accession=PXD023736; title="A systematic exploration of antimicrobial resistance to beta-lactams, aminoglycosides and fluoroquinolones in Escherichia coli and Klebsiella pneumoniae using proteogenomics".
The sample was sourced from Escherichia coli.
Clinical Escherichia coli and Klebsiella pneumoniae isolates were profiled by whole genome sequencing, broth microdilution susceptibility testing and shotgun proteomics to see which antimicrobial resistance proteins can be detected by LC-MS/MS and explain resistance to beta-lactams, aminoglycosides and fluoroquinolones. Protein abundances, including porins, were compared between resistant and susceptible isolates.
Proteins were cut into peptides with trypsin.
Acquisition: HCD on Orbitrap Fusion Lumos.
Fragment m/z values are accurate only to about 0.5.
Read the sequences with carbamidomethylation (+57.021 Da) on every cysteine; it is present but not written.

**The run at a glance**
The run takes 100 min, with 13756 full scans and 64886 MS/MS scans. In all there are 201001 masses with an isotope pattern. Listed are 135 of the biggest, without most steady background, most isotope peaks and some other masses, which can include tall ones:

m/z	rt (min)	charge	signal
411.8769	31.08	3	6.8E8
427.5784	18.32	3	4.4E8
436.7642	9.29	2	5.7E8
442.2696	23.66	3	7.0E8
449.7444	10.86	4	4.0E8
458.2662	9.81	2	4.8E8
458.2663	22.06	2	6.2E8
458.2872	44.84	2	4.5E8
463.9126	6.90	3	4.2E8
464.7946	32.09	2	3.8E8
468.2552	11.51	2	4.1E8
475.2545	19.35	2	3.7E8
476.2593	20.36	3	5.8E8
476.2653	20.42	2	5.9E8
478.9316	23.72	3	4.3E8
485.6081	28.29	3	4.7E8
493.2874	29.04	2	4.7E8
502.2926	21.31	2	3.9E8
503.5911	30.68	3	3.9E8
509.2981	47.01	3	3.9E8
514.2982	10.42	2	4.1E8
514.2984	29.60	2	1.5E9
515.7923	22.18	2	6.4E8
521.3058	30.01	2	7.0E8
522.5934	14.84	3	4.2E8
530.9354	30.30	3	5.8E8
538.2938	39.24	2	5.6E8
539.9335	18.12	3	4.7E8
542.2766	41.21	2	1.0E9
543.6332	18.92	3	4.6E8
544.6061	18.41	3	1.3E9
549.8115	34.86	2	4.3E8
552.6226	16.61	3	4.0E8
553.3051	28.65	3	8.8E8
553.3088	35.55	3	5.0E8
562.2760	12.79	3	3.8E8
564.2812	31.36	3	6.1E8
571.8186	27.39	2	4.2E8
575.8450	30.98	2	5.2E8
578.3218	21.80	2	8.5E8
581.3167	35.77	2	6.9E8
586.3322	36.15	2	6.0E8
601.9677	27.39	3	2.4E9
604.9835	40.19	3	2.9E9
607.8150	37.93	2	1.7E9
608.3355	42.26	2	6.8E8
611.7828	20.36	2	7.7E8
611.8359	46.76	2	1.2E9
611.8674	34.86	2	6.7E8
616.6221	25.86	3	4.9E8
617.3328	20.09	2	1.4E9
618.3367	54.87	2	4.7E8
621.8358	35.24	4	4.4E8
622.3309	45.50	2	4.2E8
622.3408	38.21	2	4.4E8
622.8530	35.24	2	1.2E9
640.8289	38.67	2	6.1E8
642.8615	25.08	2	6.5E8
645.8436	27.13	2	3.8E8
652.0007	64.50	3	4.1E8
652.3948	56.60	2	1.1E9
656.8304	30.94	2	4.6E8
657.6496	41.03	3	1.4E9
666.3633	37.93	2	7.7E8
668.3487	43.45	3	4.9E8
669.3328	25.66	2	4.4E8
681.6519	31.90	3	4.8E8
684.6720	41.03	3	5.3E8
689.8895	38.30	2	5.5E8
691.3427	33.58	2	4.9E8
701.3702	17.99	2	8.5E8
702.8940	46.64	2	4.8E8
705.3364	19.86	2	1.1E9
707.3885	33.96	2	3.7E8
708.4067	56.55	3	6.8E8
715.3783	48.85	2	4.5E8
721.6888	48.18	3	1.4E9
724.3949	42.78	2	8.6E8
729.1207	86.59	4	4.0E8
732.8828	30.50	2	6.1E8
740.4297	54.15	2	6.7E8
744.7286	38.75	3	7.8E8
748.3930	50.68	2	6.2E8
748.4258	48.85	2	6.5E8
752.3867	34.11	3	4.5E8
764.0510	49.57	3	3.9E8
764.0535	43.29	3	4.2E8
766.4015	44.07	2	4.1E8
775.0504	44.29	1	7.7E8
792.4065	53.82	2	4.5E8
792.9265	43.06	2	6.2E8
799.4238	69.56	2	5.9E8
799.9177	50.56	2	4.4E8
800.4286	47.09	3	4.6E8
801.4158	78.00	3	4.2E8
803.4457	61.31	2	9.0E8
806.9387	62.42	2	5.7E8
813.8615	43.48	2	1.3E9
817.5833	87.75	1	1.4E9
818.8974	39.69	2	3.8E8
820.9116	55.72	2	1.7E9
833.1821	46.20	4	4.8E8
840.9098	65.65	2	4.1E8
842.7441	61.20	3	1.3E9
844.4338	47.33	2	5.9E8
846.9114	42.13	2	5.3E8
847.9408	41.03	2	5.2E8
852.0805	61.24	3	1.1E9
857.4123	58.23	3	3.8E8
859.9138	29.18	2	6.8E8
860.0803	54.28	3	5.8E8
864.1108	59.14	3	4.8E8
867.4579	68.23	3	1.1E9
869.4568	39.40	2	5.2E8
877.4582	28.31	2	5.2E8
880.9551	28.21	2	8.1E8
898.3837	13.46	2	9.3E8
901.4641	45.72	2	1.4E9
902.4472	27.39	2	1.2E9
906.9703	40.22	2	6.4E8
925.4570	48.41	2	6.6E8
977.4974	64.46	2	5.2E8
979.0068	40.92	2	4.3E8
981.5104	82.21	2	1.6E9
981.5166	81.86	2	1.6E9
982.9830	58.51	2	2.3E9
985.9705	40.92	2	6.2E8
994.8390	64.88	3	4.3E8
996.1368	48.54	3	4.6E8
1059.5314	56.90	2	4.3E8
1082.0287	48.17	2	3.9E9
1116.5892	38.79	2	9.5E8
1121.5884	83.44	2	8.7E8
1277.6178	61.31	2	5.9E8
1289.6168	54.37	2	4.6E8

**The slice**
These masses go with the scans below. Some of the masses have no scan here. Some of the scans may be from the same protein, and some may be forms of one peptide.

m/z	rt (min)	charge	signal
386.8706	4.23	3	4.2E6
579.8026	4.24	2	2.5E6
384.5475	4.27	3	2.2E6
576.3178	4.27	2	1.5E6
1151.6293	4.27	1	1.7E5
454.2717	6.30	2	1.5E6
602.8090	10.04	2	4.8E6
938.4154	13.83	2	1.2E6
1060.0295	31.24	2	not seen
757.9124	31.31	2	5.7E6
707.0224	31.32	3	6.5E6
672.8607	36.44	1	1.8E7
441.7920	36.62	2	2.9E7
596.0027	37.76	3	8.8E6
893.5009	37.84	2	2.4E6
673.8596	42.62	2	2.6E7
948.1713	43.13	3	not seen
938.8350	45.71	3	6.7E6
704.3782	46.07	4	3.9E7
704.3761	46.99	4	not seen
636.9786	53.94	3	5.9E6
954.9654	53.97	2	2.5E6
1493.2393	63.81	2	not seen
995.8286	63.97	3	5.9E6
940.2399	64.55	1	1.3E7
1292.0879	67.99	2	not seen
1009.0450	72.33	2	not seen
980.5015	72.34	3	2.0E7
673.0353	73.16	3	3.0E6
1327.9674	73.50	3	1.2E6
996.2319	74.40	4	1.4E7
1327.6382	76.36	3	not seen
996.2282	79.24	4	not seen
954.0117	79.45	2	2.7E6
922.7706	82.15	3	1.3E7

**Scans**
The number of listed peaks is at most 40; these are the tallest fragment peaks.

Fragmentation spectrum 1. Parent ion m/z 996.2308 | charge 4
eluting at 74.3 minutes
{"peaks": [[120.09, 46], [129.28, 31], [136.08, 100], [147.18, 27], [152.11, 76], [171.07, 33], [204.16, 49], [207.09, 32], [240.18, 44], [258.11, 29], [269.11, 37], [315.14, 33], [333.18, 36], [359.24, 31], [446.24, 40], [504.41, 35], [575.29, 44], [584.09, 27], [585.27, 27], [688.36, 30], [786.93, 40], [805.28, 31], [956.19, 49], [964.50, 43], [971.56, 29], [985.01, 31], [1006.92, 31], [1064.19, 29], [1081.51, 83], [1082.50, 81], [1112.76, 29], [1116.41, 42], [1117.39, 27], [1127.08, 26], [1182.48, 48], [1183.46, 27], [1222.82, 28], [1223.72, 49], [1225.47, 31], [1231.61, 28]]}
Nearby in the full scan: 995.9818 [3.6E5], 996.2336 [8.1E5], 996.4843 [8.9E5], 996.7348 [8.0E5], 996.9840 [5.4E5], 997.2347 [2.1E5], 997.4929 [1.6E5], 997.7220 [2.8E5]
Peak identities: 147.18 [y1], 204.16 [y2], 333.18 [y3], 446.24 [y4], 575.29 [y5], 1081.51 [y10], 1182.48 [y11], 971.56 [y17++], 171.07 [b2], 258.11 [b3], 1222.82 [b22++], 120.09 [Imm-F], 136.08 [Imm-Y], 1183.46 [y11 isotope]
Call: IGSFEAALLAYVDRDHAPLM(+15.99)QEINQTGGYNDEIEGK via the M+1 peak
Certainty: 30%
From: ATP synthase subunit alpha (atpA, P0ABB2), if the peptide is right

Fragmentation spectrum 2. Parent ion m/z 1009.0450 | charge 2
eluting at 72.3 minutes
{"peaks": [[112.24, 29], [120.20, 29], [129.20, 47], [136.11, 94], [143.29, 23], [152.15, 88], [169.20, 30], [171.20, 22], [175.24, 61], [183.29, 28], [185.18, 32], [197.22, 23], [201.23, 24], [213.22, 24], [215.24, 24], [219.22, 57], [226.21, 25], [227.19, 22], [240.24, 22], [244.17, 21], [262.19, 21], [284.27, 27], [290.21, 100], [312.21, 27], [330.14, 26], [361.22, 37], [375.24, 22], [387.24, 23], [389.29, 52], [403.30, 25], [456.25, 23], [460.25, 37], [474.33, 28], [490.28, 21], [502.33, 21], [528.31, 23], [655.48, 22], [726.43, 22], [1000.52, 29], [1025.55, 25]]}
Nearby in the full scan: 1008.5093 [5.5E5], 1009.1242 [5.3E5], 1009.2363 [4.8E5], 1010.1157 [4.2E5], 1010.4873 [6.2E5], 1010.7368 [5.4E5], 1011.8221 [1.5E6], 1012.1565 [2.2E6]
Peak identities: 175.24 [y1], 460.25 [y3], 219.22 [b2], 290.21 [b3], 389.29 [b4], 502.33 [b5], 726.43 [y6-NH3], 1025.55 [y9-NH3], 201.23 [b2-H2O], 262.19 [a3], 361.22 [a4], 474.33 [a5], 120.20 [Imm-F]
Call: AFAVLFNVLGIEAPDRER
Certainty: 90%
From: Aminoglycoside 3'-phosphotransferase (strA, F2WK60)

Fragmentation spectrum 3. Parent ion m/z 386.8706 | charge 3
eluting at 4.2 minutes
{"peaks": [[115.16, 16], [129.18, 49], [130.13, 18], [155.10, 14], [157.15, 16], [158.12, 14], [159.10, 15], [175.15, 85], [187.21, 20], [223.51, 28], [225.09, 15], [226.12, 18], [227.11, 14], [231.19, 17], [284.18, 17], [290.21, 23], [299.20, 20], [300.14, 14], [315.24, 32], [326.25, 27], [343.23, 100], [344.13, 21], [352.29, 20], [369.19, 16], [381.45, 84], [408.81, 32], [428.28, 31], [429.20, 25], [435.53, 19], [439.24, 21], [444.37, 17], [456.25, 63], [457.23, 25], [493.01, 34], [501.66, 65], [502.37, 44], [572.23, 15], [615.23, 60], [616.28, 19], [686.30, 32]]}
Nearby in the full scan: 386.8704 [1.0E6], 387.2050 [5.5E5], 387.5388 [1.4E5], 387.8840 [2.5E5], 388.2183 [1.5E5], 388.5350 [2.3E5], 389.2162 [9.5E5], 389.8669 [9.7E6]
Peak identities: 175.15 [y1], 290.21 [y2], 352.29 [y6++], 408.81 [y7++], 501.66 [y9++], 343.23 [b3], 456.25 [b4], 435.53 [b8++], 493.01 [b9++], 157.15 [y1-H2O], 326.25 [b3-NH3], 439.24 [b4-NH3], 129.18 [a1], 315.24 [a3], 457.23 [b4 isotope]
Call: RGELAGERDR
Certainty: 99%
From: Aminoglycoside 3'-phosphotransferase (strA, F2WK60)

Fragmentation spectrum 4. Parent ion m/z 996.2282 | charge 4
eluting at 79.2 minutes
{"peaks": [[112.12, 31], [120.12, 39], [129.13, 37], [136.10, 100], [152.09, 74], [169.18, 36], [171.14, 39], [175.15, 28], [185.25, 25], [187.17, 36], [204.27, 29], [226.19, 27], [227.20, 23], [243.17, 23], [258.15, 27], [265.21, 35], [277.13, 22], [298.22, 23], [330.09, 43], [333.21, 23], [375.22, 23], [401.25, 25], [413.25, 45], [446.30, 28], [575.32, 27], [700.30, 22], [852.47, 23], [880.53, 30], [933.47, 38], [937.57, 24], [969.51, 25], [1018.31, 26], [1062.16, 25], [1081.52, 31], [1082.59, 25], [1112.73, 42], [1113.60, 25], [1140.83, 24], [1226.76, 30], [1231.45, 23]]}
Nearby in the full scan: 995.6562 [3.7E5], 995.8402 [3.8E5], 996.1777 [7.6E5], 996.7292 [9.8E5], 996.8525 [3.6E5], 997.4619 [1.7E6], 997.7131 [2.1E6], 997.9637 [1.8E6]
Peak identities: 204.27 [y2], 333.21 [y3], 446.30 [y4], 575.32 [y5], 1081.52 [y10], 171.14 [b2], 258.15 [b3], 129.13 [y1-H2O], 187.17 [y2-NH3], 120.12 [Imm-F], 136.10 [Imm-Y], 1082.59 [y10 isotope]
Call: IGSFEAALLAYVDRDHAPLM(+15.99)QEINQTGGYNDEIEGK via the M+1 peak
Certainty: 20%
Runners-up: IGSFEAALLAYVDRDHAPLM(+15.99)QEIN(+0.98)QTGGYNDEIEGK (prob. 10%); IGSFEAALLAYVDR(+0.98)DHAPLM(+15.99)QEINQTGGYNDEIEGK (prob. 5%)
From: ATP synthase subunit alpha (atpA, P0ABB2), if the peptide is right

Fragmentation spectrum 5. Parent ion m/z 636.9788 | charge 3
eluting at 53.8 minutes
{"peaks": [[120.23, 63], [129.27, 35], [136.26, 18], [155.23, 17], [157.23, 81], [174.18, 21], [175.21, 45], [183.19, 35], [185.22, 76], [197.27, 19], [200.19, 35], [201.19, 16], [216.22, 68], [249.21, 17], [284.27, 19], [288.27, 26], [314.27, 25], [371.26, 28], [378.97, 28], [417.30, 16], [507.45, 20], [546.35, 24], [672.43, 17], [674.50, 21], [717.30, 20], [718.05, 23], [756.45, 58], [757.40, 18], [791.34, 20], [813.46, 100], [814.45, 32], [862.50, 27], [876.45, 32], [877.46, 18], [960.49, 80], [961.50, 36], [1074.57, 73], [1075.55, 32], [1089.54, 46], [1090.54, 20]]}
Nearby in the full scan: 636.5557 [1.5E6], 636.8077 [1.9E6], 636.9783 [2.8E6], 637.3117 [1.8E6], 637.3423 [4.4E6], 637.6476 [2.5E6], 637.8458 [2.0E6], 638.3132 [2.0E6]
Peak identities: 175.21 [y1], 371.26 [y3], 674.50 [y5], 876.45 [y7], 507.45 [y8++], 717.30 [y12++], 216.22 [b2], 157.23 [y1-H2O], 791.34 [b7-H2O or y13++], 120.23 [Imm-F], 877.46 [y7 isotope]
Call: TNIFFGESHSDW(+3.99)LPVR
Certainty: 85%
From: Aminoglycoside 3'-phosphotransferase (strA, F2WK60)

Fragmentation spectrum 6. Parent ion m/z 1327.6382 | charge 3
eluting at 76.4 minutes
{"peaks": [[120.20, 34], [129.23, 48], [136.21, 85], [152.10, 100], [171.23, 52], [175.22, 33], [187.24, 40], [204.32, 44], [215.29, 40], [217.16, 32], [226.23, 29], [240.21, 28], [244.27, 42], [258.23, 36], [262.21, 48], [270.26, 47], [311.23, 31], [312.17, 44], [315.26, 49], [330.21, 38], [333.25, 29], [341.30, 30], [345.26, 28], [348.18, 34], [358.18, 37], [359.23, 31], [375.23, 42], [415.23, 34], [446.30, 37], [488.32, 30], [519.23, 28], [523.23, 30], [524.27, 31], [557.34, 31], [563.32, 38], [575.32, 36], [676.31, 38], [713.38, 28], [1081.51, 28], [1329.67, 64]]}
Peak identities: 204.32 [y2], 333.25 [y3], 446.30 [y4], 575.32 [y5], 1081.51 [y10], 171.23 [b2], 258.23 [b3], 676.31 [b7], 129.23 [y1-H2O], 240.21 [b3-H2O], 120.20 [Imm-F], 136.21 [Imm-Y]
Call: IGSFEAALLAYVDRDHAPLM(+15.99)QEINQTGGYNDEIEGK
Certainty: 90%
From: ATP synthase subunit alpha (atpA, P0ABB2)

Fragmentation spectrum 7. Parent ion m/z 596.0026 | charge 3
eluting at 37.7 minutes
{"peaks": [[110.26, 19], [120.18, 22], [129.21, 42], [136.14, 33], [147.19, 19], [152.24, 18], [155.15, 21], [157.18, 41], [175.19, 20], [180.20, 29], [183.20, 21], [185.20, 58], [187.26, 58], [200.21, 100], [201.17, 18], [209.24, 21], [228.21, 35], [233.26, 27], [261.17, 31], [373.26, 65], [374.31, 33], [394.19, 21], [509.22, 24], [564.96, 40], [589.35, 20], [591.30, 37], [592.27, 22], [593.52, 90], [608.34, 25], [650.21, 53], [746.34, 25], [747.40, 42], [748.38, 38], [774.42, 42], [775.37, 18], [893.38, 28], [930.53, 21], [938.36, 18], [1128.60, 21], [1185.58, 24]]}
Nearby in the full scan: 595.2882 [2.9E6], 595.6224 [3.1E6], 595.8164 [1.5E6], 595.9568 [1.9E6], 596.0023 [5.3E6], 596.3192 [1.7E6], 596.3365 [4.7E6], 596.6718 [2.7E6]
Peak identities: 175.19 [y1], 180.20 [y3++], 589.35 [y5], 774.42 [y7], 930.53 [y9], 1128.60 [y11], 564.96 [y11++], 1185.58 [y12], 593.52 [y12++], 228.21 [b2], 157.18 [y1-H2O], 200.21 [a2], 650.21 [y13++ or b13++], 775.37 [y7 isotope]
Call: NILM(+15.99)IGPTGVGKTEIAR
Certainty: 99%
From: ATP-dependent protease ATPase subunit HslU (hslU, P0A6H6)

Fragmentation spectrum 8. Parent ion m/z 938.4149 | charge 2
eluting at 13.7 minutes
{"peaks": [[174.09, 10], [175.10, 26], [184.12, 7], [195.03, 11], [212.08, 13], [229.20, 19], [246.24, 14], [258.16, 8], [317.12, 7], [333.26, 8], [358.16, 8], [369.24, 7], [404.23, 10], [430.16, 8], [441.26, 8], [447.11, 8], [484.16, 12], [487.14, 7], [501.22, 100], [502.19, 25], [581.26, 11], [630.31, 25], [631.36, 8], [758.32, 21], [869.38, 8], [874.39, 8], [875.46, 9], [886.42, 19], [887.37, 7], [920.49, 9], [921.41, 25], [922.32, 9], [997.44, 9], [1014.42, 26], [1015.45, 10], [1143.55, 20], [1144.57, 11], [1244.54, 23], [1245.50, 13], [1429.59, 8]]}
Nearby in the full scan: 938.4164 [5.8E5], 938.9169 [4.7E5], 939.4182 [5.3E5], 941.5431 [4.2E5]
Peak identities: 175.10 [y1], 246.24 [y2], 317.12 [y3], 404.23 [y4], 501.22 [y5], 630.31 [y6], 758.32 [y7], 886.42 [y8], 1014.42 [y9], 1143.55 [y10], 1244.54 [y11], 1429.59 [y13], 447.11 [b3], 484.16 [y5-NH3], 869.38 [y8-NH3], 997.44 [y9-NH3], 212.08 [b2-NH3], 430.16 [b3-NH3], 487.14 [b4-NH3], 229.20 [b2 or y2-NH3], 502.19 [y5 isotope], 631.36 [y6 isotope], 887.37 [y8 isotope], 1015.45 [y9 isotope], 1144.57 [y10 isotope], 1245.50 [y11 isotope]
Call: NNW(+31.99)GQTEQQQEPSAAR
Certainty: 90%
From: ATP-dependent protease ATPase subunit HslU (hslU, P0A6H6)

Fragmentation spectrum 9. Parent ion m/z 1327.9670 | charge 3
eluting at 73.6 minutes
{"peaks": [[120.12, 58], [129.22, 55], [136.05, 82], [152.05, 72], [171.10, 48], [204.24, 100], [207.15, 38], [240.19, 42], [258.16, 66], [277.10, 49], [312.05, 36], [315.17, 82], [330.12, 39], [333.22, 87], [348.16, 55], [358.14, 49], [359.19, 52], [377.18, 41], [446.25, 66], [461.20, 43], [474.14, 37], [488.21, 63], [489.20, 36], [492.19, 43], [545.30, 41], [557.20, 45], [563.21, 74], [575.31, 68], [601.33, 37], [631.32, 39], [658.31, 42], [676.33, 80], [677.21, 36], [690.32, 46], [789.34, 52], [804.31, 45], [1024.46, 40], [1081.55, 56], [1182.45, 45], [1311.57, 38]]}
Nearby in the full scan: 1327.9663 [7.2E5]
Peak identities: 204.24 [y2], 333.22 [y3], 446.25 [y4], 575.31 [y5], 690.32 [y6], 804.31 [y7], 1024.46 [y9], 1081.55 [y10], 1182.45 [y11], 171.10 [b2], 258.16 [b3], 676.33 [b7], 789.34 [b8], 658.31 [b7-H2O], 120.12 [Imm-F], 136.05 [Imm-Y], 677.21 [b7 isotope]
Call: IGSFEAALLAYVDR(+0.98)DHAPLM(+15.99)QEINQTGGYNDEIEGK
Certainty: 35%
From: ATP synthase subunit alpha (atpA, P0ABB2), if the peptide is right

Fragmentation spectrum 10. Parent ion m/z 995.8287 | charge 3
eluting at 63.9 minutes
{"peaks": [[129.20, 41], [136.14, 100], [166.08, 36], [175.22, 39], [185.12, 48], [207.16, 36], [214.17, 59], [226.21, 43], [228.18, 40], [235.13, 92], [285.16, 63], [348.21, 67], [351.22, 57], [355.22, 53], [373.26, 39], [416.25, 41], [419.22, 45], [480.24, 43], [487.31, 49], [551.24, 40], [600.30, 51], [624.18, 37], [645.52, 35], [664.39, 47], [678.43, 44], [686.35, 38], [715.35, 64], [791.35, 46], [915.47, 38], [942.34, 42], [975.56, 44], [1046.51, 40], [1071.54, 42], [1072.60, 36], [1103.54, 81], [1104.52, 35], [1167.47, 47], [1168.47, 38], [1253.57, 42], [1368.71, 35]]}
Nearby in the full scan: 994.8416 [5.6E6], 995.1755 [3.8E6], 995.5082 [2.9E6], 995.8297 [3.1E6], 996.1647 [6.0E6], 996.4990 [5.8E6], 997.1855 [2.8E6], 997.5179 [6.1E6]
Peak identities: 351.22 [y3], 480.24 [y4], 551.24 [y5], 664.39 [y6], 1167.47 [y11], 235.13 [b2], 348.21 [b3], 419.22 [b4], 1253.57 [b24++], 129.20 [y1-H2O], 207.16 [a2], 136.14 [Imm-Y], 1168.47 [y11 isotope]
Call: YAIALNLERDSVGAVVM(+15.99)GPYADLAEGM(+15.99)K
Certainty: 90%
From: ATP synthase subunit alpha (atpA, P0ABB2)

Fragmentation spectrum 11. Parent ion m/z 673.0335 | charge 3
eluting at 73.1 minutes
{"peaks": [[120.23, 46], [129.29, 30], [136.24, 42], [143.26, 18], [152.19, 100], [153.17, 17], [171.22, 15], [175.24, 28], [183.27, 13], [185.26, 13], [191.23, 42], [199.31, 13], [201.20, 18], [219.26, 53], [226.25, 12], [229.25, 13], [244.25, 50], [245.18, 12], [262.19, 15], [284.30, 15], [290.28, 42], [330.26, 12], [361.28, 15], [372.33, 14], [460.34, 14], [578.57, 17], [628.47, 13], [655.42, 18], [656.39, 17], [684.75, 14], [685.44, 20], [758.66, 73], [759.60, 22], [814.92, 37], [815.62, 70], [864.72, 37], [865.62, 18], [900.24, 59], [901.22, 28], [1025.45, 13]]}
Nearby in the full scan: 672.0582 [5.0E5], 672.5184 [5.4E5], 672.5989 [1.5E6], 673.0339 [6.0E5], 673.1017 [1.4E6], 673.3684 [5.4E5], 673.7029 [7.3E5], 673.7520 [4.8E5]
The same neutral mass as scan 2, in a different charge state. The peaks in common include that scan's b2, b3, y1 and y3.
Peak identities: 175.24 [y1], 460.34 [y3], 578.57 [y10++], 758.66 [y13++], 814.92 [y14++], 864.72 [y15++], 900.24 [y16++], 219.26 [b2], 290.28 [b3], 655.42 [y5-NH3], 201.20 [b2-H2O], 191.23 [a2], 262.19 [a3], 361.28 [a4], 372.33 [y6++ or b4-NH3], 120.23 [Imm-F]
Call: AFAVLFNVLGIEAPDRER
Certainty: 99%
From: Aminoglycoside 3'-phosphotransferase (strA, F2WK60)

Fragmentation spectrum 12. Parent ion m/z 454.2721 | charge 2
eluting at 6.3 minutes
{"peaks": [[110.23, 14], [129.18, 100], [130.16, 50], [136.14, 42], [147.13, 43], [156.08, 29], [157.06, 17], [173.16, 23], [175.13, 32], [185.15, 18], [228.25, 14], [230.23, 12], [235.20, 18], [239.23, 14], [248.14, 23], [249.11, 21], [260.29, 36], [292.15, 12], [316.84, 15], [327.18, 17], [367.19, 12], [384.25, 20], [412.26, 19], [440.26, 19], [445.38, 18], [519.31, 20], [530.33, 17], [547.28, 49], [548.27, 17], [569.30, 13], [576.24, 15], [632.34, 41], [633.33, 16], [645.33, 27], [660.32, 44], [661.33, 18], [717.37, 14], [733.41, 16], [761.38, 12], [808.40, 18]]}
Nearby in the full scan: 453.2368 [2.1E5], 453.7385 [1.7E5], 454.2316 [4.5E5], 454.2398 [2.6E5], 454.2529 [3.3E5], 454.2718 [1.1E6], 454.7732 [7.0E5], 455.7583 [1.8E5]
Peak identities: 147.13 [y1], 248.14 [y2], 808.40 [y6], 384.25 [b3], 547.28 [b4], 660.32 [b5], 761.38 [b6], 129.18 [y1-H2O], 239.23 [b2-NH3], 367.19 [b3-NH3], 530.33 [b4-NH3], 228.25 [a2], 519.31 [a4], 733.41 [a6], 445.38 [precursor-H2O++], 136.14 [Imm-Y], 548.27 [b4 isotope], 661.33 [b5 isotope]
Call: VRQYLTK
Certainty: 99%
From: Small ribosomal subunit protein uS3 (rpsC, P0A7V5)

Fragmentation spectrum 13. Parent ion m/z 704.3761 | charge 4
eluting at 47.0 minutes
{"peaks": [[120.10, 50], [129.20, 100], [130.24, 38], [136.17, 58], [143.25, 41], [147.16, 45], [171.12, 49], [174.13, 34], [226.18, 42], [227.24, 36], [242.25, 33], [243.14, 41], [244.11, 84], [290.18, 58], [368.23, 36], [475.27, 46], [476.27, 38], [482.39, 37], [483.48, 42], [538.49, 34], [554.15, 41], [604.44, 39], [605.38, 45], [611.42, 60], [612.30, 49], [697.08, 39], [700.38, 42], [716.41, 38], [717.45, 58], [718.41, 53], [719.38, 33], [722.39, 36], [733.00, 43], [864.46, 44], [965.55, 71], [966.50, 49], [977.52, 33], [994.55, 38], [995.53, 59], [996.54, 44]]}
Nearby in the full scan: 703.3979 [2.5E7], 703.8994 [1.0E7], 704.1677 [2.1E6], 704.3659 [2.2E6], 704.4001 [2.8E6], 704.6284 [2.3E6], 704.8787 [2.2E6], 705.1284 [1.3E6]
Peak identities: 147.16 [y1], 244.11 [y2], 611.42 [y6], 965.55 [y9], 697.08 [y13++], 290.18 [b2], 368.23 [b6++], 864.46 [b7], 977.52 [b8], 226.18 [y2-H2O], 717.45 [b6-H2O], 120.10 [Imm-F], 966.50 [y9 isotope]
Call: VW(+3.99)IFKGEILGGM(+15.99)AAVEQPEKPAAQPK
Certainty: 40%
From: Small ribosomal subunit protein uS3 (rpsC, P0A7V5), if the peptide is right

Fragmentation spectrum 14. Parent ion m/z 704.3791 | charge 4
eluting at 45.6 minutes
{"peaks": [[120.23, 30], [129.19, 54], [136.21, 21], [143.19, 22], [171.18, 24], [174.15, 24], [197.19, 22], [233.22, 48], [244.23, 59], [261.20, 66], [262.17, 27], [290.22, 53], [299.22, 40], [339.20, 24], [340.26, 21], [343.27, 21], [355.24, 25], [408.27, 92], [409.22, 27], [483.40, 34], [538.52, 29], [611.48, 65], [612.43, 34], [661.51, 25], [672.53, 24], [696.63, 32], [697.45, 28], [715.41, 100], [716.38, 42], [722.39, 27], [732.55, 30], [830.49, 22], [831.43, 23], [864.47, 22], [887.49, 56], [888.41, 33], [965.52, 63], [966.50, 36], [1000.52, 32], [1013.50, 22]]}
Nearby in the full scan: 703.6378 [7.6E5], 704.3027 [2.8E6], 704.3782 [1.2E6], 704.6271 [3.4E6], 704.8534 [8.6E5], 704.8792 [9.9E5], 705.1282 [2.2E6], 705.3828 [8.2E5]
Peak identities: 244.23 [y2], 611.48 [y6], 965.52 [y9], 483.40 [y9++], 732.55 [y14++], 290.22 [b2], 864.47 [b7], 129.19 [y1-H2O], 355.24 [y3-NH3], 722.39 [y7-NH3], 661.51 [y12++ or b5-NH3], 120.23 [Imm-F], 612.43 [y6 isotope], 966.50 [y9 isotope]
Call: VW(+3.99)IFKGEILGGM(+15.99)AAVEQPEKPAAQPK
Certainty: 40%
From: Small ribosomal subunit protein uS3 (rpsC, P0A7V5), if the peptide is right

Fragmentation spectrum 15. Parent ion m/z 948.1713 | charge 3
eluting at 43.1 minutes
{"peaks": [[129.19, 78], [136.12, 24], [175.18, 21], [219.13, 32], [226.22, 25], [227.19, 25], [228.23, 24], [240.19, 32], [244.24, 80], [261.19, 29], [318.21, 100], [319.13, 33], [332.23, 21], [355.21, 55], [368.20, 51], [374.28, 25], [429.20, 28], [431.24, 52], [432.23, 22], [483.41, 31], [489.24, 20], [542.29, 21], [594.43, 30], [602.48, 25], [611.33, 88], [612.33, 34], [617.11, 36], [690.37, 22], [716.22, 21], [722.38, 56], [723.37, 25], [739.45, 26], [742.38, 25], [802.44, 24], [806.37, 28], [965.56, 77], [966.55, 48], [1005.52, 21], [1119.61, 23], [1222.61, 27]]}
Peak identities: 244.24 [y2], 611.33 [y6], 739.45 [y7], 965.56 [y9], 483.41 [y9++], 1222.61 [y11], 806.37 [y15++], 318.21 [b2], 431.24 [b3], 1005.52 [b8], 617.11 [b11++], 690.37 [b12++], 129.19 [y1-H2O], 226.22 [y2-H2O], 355.21 [y3-NH3], 722.38 [y7-NH3], 612.33 [y6 isotope], 723.37 [y7-NH3 isotope], 966.55 [y9 isotope]
Call: VW(+31.99)IFKGEILGGM(+15.99)AAVEQPEKPAAQPK
Certainty: 40%
From: Small ribosomal subunit protein uS3 (rpsC, P0A7V5), if the peptide is right

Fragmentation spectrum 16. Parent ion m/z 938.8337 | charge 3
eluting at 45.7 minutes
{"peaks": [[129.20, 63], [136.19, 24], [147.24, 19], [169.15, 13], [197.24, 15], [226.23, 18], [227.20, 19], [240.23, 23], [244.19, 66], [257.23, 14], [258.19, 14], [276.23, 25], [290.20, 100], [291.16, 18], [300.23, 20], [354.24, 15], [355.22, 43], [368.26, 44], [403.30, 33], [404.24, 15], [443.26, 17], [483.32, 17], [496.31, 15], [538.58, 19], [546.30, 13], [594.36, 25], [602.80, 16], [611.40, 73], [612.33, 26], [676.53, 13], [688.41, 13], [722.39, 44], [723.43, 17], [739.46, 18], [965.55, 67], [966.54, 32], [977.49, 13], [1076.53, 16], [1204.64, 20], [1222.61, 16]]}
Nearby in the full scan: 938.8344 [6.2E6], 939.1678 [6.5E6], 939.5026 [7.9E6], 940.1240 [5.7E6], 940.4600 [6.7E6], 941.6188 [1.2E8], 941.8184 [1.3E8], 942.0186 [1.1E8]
Peak identities: 147.24 [y1], 244.19 [y2], 443.26 [y4], 611.40 [y6], 739.46 [y7], 965.55 [y9], 1222.61 [y11], 290.20 [b2], 403.30 [b3], 368.26 [b6++], 977.49 [b8], 676.53 [b12++], 129.20 [y1-H2O], 226.23 [y2-H2O], 227.20 [y2-NH3], 354.24 [y3-H2O], 355.22 [y3-NH3], 496.31 [y5-H2O], 594.36 [y6-NH3], 1076.53 [y10-NH3], 1204.64 [b11 or y11-H2O], 612.33 [y6 isotope], 966.54 [y9 isotope]
Call: VW(+3.99)IFKGEILGGM(+15.99)AAVEQPEKPAAQPK
Certainty: 90%
From: Small ribosomal subunit protein uS3 (rpsC, P0A7V5)

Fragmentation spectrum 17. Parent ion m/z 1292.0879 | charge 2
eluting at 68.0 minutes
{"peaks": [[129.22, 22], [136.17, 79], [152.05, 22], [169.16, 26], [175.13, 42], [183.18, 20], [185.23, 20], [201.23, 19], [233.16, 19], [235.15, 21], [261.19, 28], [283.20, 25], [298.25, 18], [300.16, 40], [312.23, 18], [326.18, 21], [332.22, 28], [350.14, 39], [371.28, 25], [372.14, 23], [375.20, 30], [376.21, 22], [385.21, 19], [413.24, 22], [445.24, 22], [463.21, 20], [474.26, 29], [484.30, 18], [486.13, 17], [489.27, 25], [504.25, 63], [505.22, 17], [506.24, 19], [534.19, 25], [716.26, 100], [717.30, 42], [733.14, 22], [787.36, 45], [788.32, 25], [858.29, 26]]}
Peak identities: 175.13 [y1], 375.20 [y3], 504.25 [y4], 716.26 [y6], 787.36 [y7], 858.29 [y8], 235.15 [b2], 350.14 [b3], 463.21 [b4], 534.19 [b5], 332.22 [b3-H2O], 445.24 [b4-H2O], 506.24 [a5], 505.22 [y4 isotope], 717.30 [y6 isotope], 788.32 [y7 isotope]
Call: YADLALM(+15.99)IANAEENW(+3.99)AAPDEAER
Certainty: 35%
From: Aminoglycoside 3'-phosphotransferase (strA, F2WK60), if the peptide is right

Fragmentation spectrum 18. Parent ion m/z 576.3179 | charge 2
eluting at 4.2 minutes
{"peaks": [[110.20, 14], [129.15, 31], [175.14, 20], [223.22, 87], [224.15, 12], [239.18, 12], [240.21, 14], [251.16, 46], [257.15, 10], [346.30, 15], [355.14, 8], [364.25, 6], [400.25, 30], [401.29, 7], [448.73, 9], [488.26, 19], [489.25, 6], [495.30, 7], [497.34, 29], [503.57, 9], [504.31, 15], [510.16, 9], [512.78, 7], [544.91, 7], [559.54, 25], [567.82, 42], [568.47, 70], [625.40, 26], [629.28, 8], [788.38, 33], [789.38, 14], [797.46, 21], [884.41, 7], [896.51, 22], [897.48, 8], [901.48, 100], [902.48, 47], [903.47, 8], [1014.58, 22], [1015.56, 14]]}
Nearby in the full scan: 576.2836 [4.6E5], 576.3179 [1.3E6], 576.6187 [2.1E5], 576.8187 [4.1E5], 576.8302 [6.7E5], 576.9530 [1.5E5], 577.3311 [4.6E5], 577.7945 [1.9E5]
Peak identities: 175.14 [y1], 488.26 [y4], 788.38 [y7], 901.48 [y8], 1014.58 [y9], 251.16 [b2], 364.25 [b3], 884.41 [y8-NH3], 346.30 [b3-H2O], 223.22 [a2], 489.25 [y4 isotope], 789.38 [y7 isotope], 902.48 [y8 isotope], 1015.56 [y9 isotope]
Call: HIIGQDNAKR
Certainty: 99%
From: ATP-dependent protease ATPase subunit HslU (hslU, P0A6H6)

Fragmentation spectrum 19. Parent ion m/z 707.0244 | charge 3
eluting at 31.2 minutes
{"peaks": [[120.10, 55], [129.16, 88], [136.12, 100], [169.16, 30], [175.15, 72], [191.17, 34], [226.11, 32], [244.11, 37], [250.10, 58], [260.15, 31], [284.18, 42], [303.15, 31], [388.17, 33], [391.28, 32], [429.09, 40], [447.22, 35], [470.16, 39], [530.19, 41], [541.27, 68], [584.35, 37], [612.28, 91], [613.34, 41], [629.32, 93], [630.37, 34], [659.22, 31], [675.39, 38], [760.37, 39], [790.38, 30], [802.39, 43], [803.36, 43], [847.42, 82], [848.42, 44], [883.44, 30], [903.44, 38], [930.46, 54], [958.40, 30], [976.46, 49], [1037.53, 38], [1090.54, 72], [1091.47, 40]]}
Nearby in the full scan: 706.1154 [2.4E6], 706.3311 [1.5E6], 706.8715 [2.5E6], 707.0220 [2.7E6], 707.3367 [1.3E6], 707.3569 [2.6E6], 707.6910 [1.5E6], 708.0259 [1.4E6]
Peak identities: 175.15 [y1], 303.15 [y3], 530.19 [y5], 760.37 [y7], 847.42 [y8], 976.46 [y9], 1090.54 [y10], 470.16 [b4], 541.27 [b5], 612.28 [b6], 802.39 [b7], 930.46 [b8], 958.40 [y9-H2O], 129.16 [a1], 659.22 [y12++ or y6], 613.34 [b6 isotope], 848.42 [y8 isotope], 1091.47 [y10 isotope]
Call: RIAEAAW(+3.99)QVNESTENIGAR
Certainty: 90%
From: ATP-dependent protease ATPase subunit HslU (hslU, P0A6H6)

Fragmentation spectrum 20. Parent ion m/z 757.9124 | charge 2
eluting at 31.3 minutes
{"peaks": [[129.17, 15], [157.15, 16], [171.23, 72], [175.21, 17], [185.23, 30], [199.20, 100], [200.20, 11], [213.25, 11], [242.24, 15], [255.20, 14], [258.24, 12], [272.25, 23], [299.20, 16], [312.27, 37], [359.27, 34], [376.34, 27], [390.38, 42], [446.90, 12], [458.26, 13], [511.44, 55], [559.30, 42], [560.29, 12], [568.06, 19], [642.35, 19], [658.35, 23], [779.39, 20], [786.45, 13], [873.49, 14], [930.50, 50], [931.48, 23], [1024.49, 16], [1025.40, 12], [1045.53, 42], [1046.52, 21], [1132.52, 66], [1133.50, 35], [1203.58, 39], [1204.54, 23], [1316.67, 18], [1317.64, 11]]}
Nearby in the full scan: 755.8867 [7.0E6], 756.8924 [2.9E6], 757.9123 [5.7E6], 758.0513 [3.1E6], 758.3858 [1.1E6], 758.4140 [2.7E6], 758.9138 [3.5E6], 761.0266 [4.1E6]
Peak identities: nothing assigned
Call: no confident match

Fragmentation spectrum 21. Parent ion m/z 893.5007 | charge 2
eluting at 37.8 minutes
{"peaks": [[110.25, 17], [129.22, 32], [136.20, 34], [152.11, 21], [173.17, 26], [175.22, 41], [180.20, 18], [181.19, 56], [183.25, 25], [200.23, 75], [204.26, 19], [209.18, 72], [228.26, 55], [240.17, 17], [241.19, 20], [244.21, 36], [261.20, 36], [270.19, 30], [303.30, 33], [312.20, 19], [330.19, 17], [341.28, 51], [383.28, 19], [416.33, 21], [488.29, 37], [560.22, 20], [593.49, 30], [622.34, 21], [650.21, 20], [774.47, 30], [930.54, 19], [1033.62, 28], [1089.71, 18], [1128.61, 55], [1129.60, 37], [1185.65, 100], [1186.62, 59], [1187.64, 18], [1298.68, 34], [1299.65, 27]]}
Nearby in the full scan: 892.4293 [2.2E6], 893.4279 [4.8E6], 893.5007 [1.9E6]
Same neutral mass as scan 7, at another charge and at about the same time. Shared peaks include that scan's y1, y7, y9, y11, y12 and y12++.
Peak identities: 175.22 [y1], 774.47 [y7], 930.54 [y9], 1128.61 [y11], 1185.65 [y12], 593.49 [y12++], 341.28 [b3], 200.23 [a2], 228.26 [b2 or y2-H2O], 488.29 [y4 or b4], 650.21 [y13++ or b13++], 1298.68 [y13 or b13], 1129.60 [y11 isotope], 1186.62 [y12 isotope]
Call: NILM(+15.99)IGPTGVGKTEIAR
Certainty: 99%
From: ATP-dependent protease ATPase subunit HslU (hslU, P0A6H6)

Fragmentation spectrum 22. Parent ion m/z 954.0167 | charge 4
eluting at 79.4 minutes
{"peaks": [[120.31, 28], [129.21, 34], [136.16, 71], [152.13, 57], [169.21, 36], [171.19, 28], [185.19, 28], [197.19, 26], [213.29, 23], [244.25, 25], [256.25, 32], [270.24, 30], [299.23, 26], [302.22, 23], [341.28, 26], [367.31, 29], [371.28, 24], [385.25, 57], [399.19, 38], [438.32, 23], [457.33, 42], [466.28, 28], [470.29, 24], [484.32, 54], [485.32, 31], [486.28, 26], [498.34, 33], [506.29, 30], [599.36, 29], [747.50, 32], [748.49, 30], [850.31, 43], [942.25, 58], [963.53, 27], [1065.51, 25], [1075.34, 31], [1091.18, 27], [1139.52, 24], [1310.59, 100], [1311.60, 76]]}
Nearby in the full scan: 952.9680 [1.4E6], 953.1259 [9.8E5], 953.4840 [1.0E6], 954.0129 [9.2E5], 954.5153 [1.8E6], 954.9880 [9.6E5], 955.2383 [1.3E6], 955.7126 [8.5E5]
Peak identities: nothing assigned
Call: no peptide assigned

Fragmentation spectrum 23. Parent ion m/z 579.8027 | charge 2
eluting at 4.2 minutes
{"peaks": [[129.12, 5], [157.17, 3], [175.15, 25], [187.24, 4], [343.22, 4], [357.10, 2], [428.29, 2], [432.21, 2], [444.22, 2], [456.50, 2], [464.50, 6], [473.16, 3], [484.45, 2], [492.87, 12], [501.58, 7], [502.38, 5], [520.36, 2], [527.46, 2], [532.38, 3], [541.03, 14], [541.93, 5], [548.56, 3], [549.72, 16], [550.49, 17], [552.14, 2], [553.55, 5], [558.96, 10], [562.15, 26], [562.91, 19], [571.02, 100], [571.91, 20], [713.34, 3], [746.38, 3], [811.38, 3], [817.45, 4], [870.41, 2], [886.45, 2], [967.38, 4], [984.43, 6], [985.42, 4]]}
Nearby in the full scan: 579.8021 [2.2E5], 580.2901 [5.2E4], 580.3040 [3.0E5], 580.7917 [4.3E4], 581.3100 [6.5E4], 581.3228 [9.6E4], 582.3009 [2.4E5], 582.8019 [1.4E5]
Peak identities: 175.15 [y1], 343.22 [b3], 527.46 [b5], 713.34 [b7], 157.17 [y1-H2O], 967.38 [b9-NH3], 129.12 [a1], 492.87 [b9++ or y9-H2O++], 571.02 [precursor-H2O++]
Call: RGELAGERDR
Certainty: 99%
From: Aminoglycoside 3'-phosphotransferase (strA, F2WK60)

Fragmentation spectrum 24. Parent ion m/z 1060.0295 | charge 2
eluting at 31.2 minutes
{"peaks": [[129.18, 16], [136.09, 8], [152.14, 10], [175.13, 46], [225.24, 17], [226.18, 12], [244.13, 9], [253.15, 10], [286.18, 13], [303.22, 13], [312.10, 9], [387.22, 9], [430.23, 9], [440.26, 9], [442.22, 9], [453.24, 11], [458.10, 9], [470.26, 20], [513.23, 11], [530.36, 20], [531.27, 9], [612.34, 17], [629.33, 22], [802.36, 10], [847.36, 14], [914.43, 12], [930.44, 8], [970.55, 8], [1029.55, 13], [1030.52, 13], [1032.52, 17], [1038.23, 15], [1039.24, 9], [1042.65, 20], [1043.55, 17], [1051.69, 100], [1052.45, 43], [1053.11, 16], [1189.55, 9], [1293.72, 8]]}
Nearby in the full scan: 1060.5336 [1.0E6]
Same neutral mass as scan 19, in a different charge state and at about the same time. The peaks in common include scan 19's b4, b6, b7, b8, y1, y3, y5 and y8.
Peak identities: 175.13 [y1], 303.22 [y3], 530.36 [y5], 847.36 [y8], 1189.55 [y11], 470.26 [b4], 612.34 [b6], 802.36 [b7], 930.44 [b8], 1029.55 [b9], 286.18 [y3-NH3], 253.15 [b2-NH3], 453.24 [b4-NH3], 129.18 [a1], 442.22 [a4], 513.23 [y5-NH3 or a5], 531.27 [y5 isotope]
Call: RIAEAAW(+3.99)QVNESTENIGAR
Certainty: 90%
From: ATP-dependent protease ATPase subunit HslU (hslU, P0A6H6)

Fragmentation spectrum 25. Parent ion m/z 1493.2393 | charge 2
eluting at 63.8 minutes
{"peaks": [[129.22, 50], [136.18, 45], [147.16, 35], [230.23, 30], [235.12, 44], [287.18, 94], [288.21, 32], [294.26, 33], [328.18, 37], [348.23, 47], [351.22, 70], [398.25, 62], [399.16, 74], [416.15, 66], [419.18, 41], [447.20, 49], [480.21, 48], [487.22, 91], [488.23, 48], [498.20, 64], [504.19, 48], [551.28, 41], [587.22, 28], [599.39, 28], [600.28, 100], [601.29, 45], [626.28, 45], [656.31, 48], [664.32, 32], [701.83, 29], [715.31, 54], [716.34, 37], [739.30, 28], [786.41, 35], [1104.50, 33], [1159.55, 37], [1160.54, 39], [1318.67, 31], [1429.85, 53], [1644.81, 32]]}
The same neutral mass as scan 10, in a different charge state and at about the same time. Recurring here: that scan's b2, b3, b4, y3, y4, y5 and y6.
Peak identities: 147.16 [y1], 294.26 [y2], 351.22 [y3], 480.21 [y4], 551.28 [y5], 664.32 [y6], 235.12 [b2], 348.23 [b3], 419.18 [b4], 1159.55 [b10]
Call: YAIALNLERDSVGAVVM(+15.99)GPYADLAEGM(+15.99)K
Certainty: 90%
From: ATP synthase subunit alpha (atpA, P0ABB2)

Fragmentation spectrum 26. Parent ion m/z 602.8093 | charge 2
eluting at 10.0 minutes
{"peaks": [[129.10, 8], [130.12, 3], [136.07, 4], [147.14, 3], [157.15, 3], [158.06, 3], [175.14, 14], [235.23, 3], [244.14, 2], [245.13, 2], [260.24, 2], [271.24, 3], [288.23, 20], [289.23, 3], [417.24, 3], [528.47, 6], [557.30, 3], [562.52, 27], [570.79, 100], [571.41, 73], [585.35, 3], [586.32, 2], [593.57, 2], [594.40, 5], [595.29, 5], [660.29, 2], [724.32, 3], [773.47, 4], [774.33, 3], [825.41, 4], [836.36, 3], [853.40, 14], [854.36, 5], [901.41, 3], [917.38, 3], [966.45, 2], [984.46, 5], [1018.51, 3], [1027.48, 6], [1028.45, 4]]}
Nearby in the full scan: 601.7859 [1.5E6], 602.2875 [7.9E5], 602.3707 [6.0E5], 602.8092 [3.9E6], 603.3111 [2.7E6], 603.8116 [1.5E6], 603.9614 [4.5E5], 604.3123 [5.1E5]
Peak identities: 175.14 [y1], 288.23 [y2], 417.24 [y3], 660.29 [y5], 773.47 [y6], 901.41 [y7], 917.38 [b7], 157.15 [y1-H2O], 158.06 [y1-NH3], 271.24 [y2-NH3], 129.10 [a1]
Call: RM(+15.99)QLNEELR
Certainty: 99%
From: ATP-dependent protease ATPase subunit HslU (hslU, P0A6H6)

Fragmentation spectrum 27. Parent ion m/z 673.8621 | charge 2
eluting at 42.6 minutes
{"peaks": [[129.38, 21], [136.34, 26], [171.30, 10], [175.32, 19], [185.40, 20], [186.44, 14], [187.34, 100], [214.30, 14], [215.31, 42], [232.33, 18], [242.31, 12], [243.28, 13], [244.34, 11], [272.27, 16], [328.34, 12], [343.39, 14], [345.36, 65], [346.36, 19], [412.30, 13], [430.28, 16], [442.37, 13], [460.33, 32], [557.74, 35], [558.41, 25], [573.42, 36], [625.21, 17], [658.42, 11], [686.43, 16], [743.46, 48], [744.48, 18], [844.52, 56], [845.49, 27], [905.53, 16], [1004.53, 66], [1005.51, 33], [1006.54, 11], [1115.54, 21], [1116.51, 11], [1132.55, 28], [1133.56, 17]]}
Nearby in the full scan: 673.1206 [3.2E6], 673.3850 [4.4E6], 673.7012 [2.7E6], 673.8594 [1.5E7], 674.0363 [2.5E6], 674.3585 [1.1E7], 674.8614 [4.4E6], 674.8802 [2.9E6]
Peak identities: 175.32 [y1], 232.33 [y2], 345.36 [y3], 460.33 [y4], 573.42 [y5], 686.43 [y6], 743.46 [y7], 844.52 [y8], 1004.53 [y9], 1132.55 [y10], 215.31 [b2], 343.39 [b3], 1115.54 [b10], 214.30 [y2-H2O], 328.34 [y3-NH3], 442.37 [y4-H2O], 187.34 [a2], 744.48 [y7 isotope], 845.49 [y8 isotope], 1005.51 [y9 isotope], 1116.51 [b10 isotope], 1133.56 [y10 isotope]
Call: TLQCTGLIDLGR
Certainty: 99%
From: Aminoglycoside 3'-phosphotransferase (strA, F2WK60)

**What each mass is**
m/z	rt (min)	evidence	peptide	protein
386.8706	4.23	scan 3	RGELAGERDR	strA
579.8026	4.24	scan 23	RGELAGERDR	strA
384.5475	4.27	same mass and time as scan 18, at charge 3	HIIGQDNAKR	hslU
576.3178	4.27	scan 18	HIIGQDNAKR	hslU
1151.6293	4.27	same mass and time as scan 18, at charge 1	HIIGQDNAKR	hslU
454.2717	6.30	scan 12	VRQYLTK	rpsC
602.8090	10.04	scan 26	RM(+15.99)QLNEELR	hslU
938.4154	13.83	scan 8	NNW(+31.99)GQTEQQQEPSAAR	hslU
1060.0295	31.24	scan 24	RIAEAAW(+3.99)QVNESTENIGAR	hslU
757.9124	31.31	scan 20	unknown	-
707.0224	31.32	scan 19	RIAEAAW(+3.99)QVNESTENIGAR	hslU
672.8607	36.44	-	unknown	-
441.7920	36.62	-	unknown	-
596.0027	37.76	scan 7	NILM(+15.99)IGPTGVGKTEIAR	hslU
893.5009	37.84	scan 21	NILM(+15.99)IGPTGVGKTEIAR	hslU
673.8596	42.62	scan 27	TLQCTGLIDLGR	strA
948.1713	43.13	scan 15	VW(+31.99)IFKGEILGGM(+15.99)AAVEQPEKPAAQPK (only a guess)	rpsC, if the peptide is right
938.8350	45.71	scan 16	VW(+3.99)IFKGEILGGM(+15.99)AAVEQPEKPAAQPK	rpsC
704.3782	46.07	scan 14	VW(+3.99)IFKGEILGGM(+15.99)AAVEQPEKPAAQPK (only a guess)	rpsC, if the peptide is right
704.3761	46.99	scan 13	VW(+3.99)IFKGEILGGM(+15.99)AAVEQPEKPAAQPK (only a guess)	rpsC, if the peptide is right
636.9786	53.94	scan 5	TNIFFGESHSDW(+3.99)LPVR	strA
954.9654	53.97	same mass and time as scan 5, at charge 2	TNIFFGESHSDW(+3.99)LPVR	strA
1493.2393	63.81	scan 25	YAIALNLERDSVGAVVM(+15.99)GPYADLAEGM(+15.99)K	atpA
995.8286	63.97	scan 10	YAIALNLERDSVGAVVM(+15.99)GPYADLAEGM(+15.99)K	atpA
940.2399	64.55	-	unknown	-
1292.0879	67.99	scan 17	YADLALM(+15.99)IANAEENW(+3.99)AAPDEAER (only a guess)	strA, if the peptide is right
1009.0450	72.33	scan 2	AFAVLFNVLGIEAPDRER	strA
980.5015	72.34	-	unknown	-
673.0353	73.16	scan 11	AFAVLFNVLGIEAPDRER	strA
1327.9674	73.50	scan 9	IGSFEAALLAYVDR(+0.98)DHAPLM(+15.99)QEINQTGGYNDEIEGK (only a guess)	atpA, if the peptide is right
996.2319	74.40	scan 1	IGSFEAALLAYVDRDHAPLM(+15.99)QEINQTGGYNDEIEGK via the M+1 peak (only a guess)	atpA, if the peptide is right
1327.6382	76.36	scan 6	IGSFEAALLAYVDRDHAPLM(+15.99)QEINQTGGYNDEIEGK	atpA
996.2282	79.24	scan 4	IGSFEAALLAYVDRDHAPLM(+15.99)QEINQTGGYNDEIEGK via the M+1 peak (only a guess)	atpA, if the peptide is right
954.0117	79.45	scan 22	unknown	-
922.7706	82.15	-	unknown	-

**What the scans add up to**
- Scans 2, 3, 5, 11, 23 and 27: 4 peptides of Aminoglycoside 3'-phosphotransferase (strA, F2WK60). These scans cover residues 4-19, 45-54, 196-207 and 237-254 of its 267 residues. Scan 17 may belong here too.
- Scans 6, 10 and 25: 2 peptides of ATP synthase subunit alpha (atpA, P0ABB2). These scans cover residues 60-87 and 464-499 of its 513 residues. Scans 1, 4 and 9 may belong here too.
- Scans 7, 8, 18, 19, 21, 24 and 26: 5 peptides of ATP-dependent protease ATPase subunit HslU (hslU, P0A6H6). These scans cover residues 16-25, 37-45, 52-68, 141-156 and 375-393 of its 443 residues.
- Scans 12 and 16: 2 peptides of Small ribosomal subunit protein uS3 (rpsC, P0A7V5). These scans cover residues 39-45 and 200-225 of its 233 residues. Scans 13, 14 and 15 may belong here too.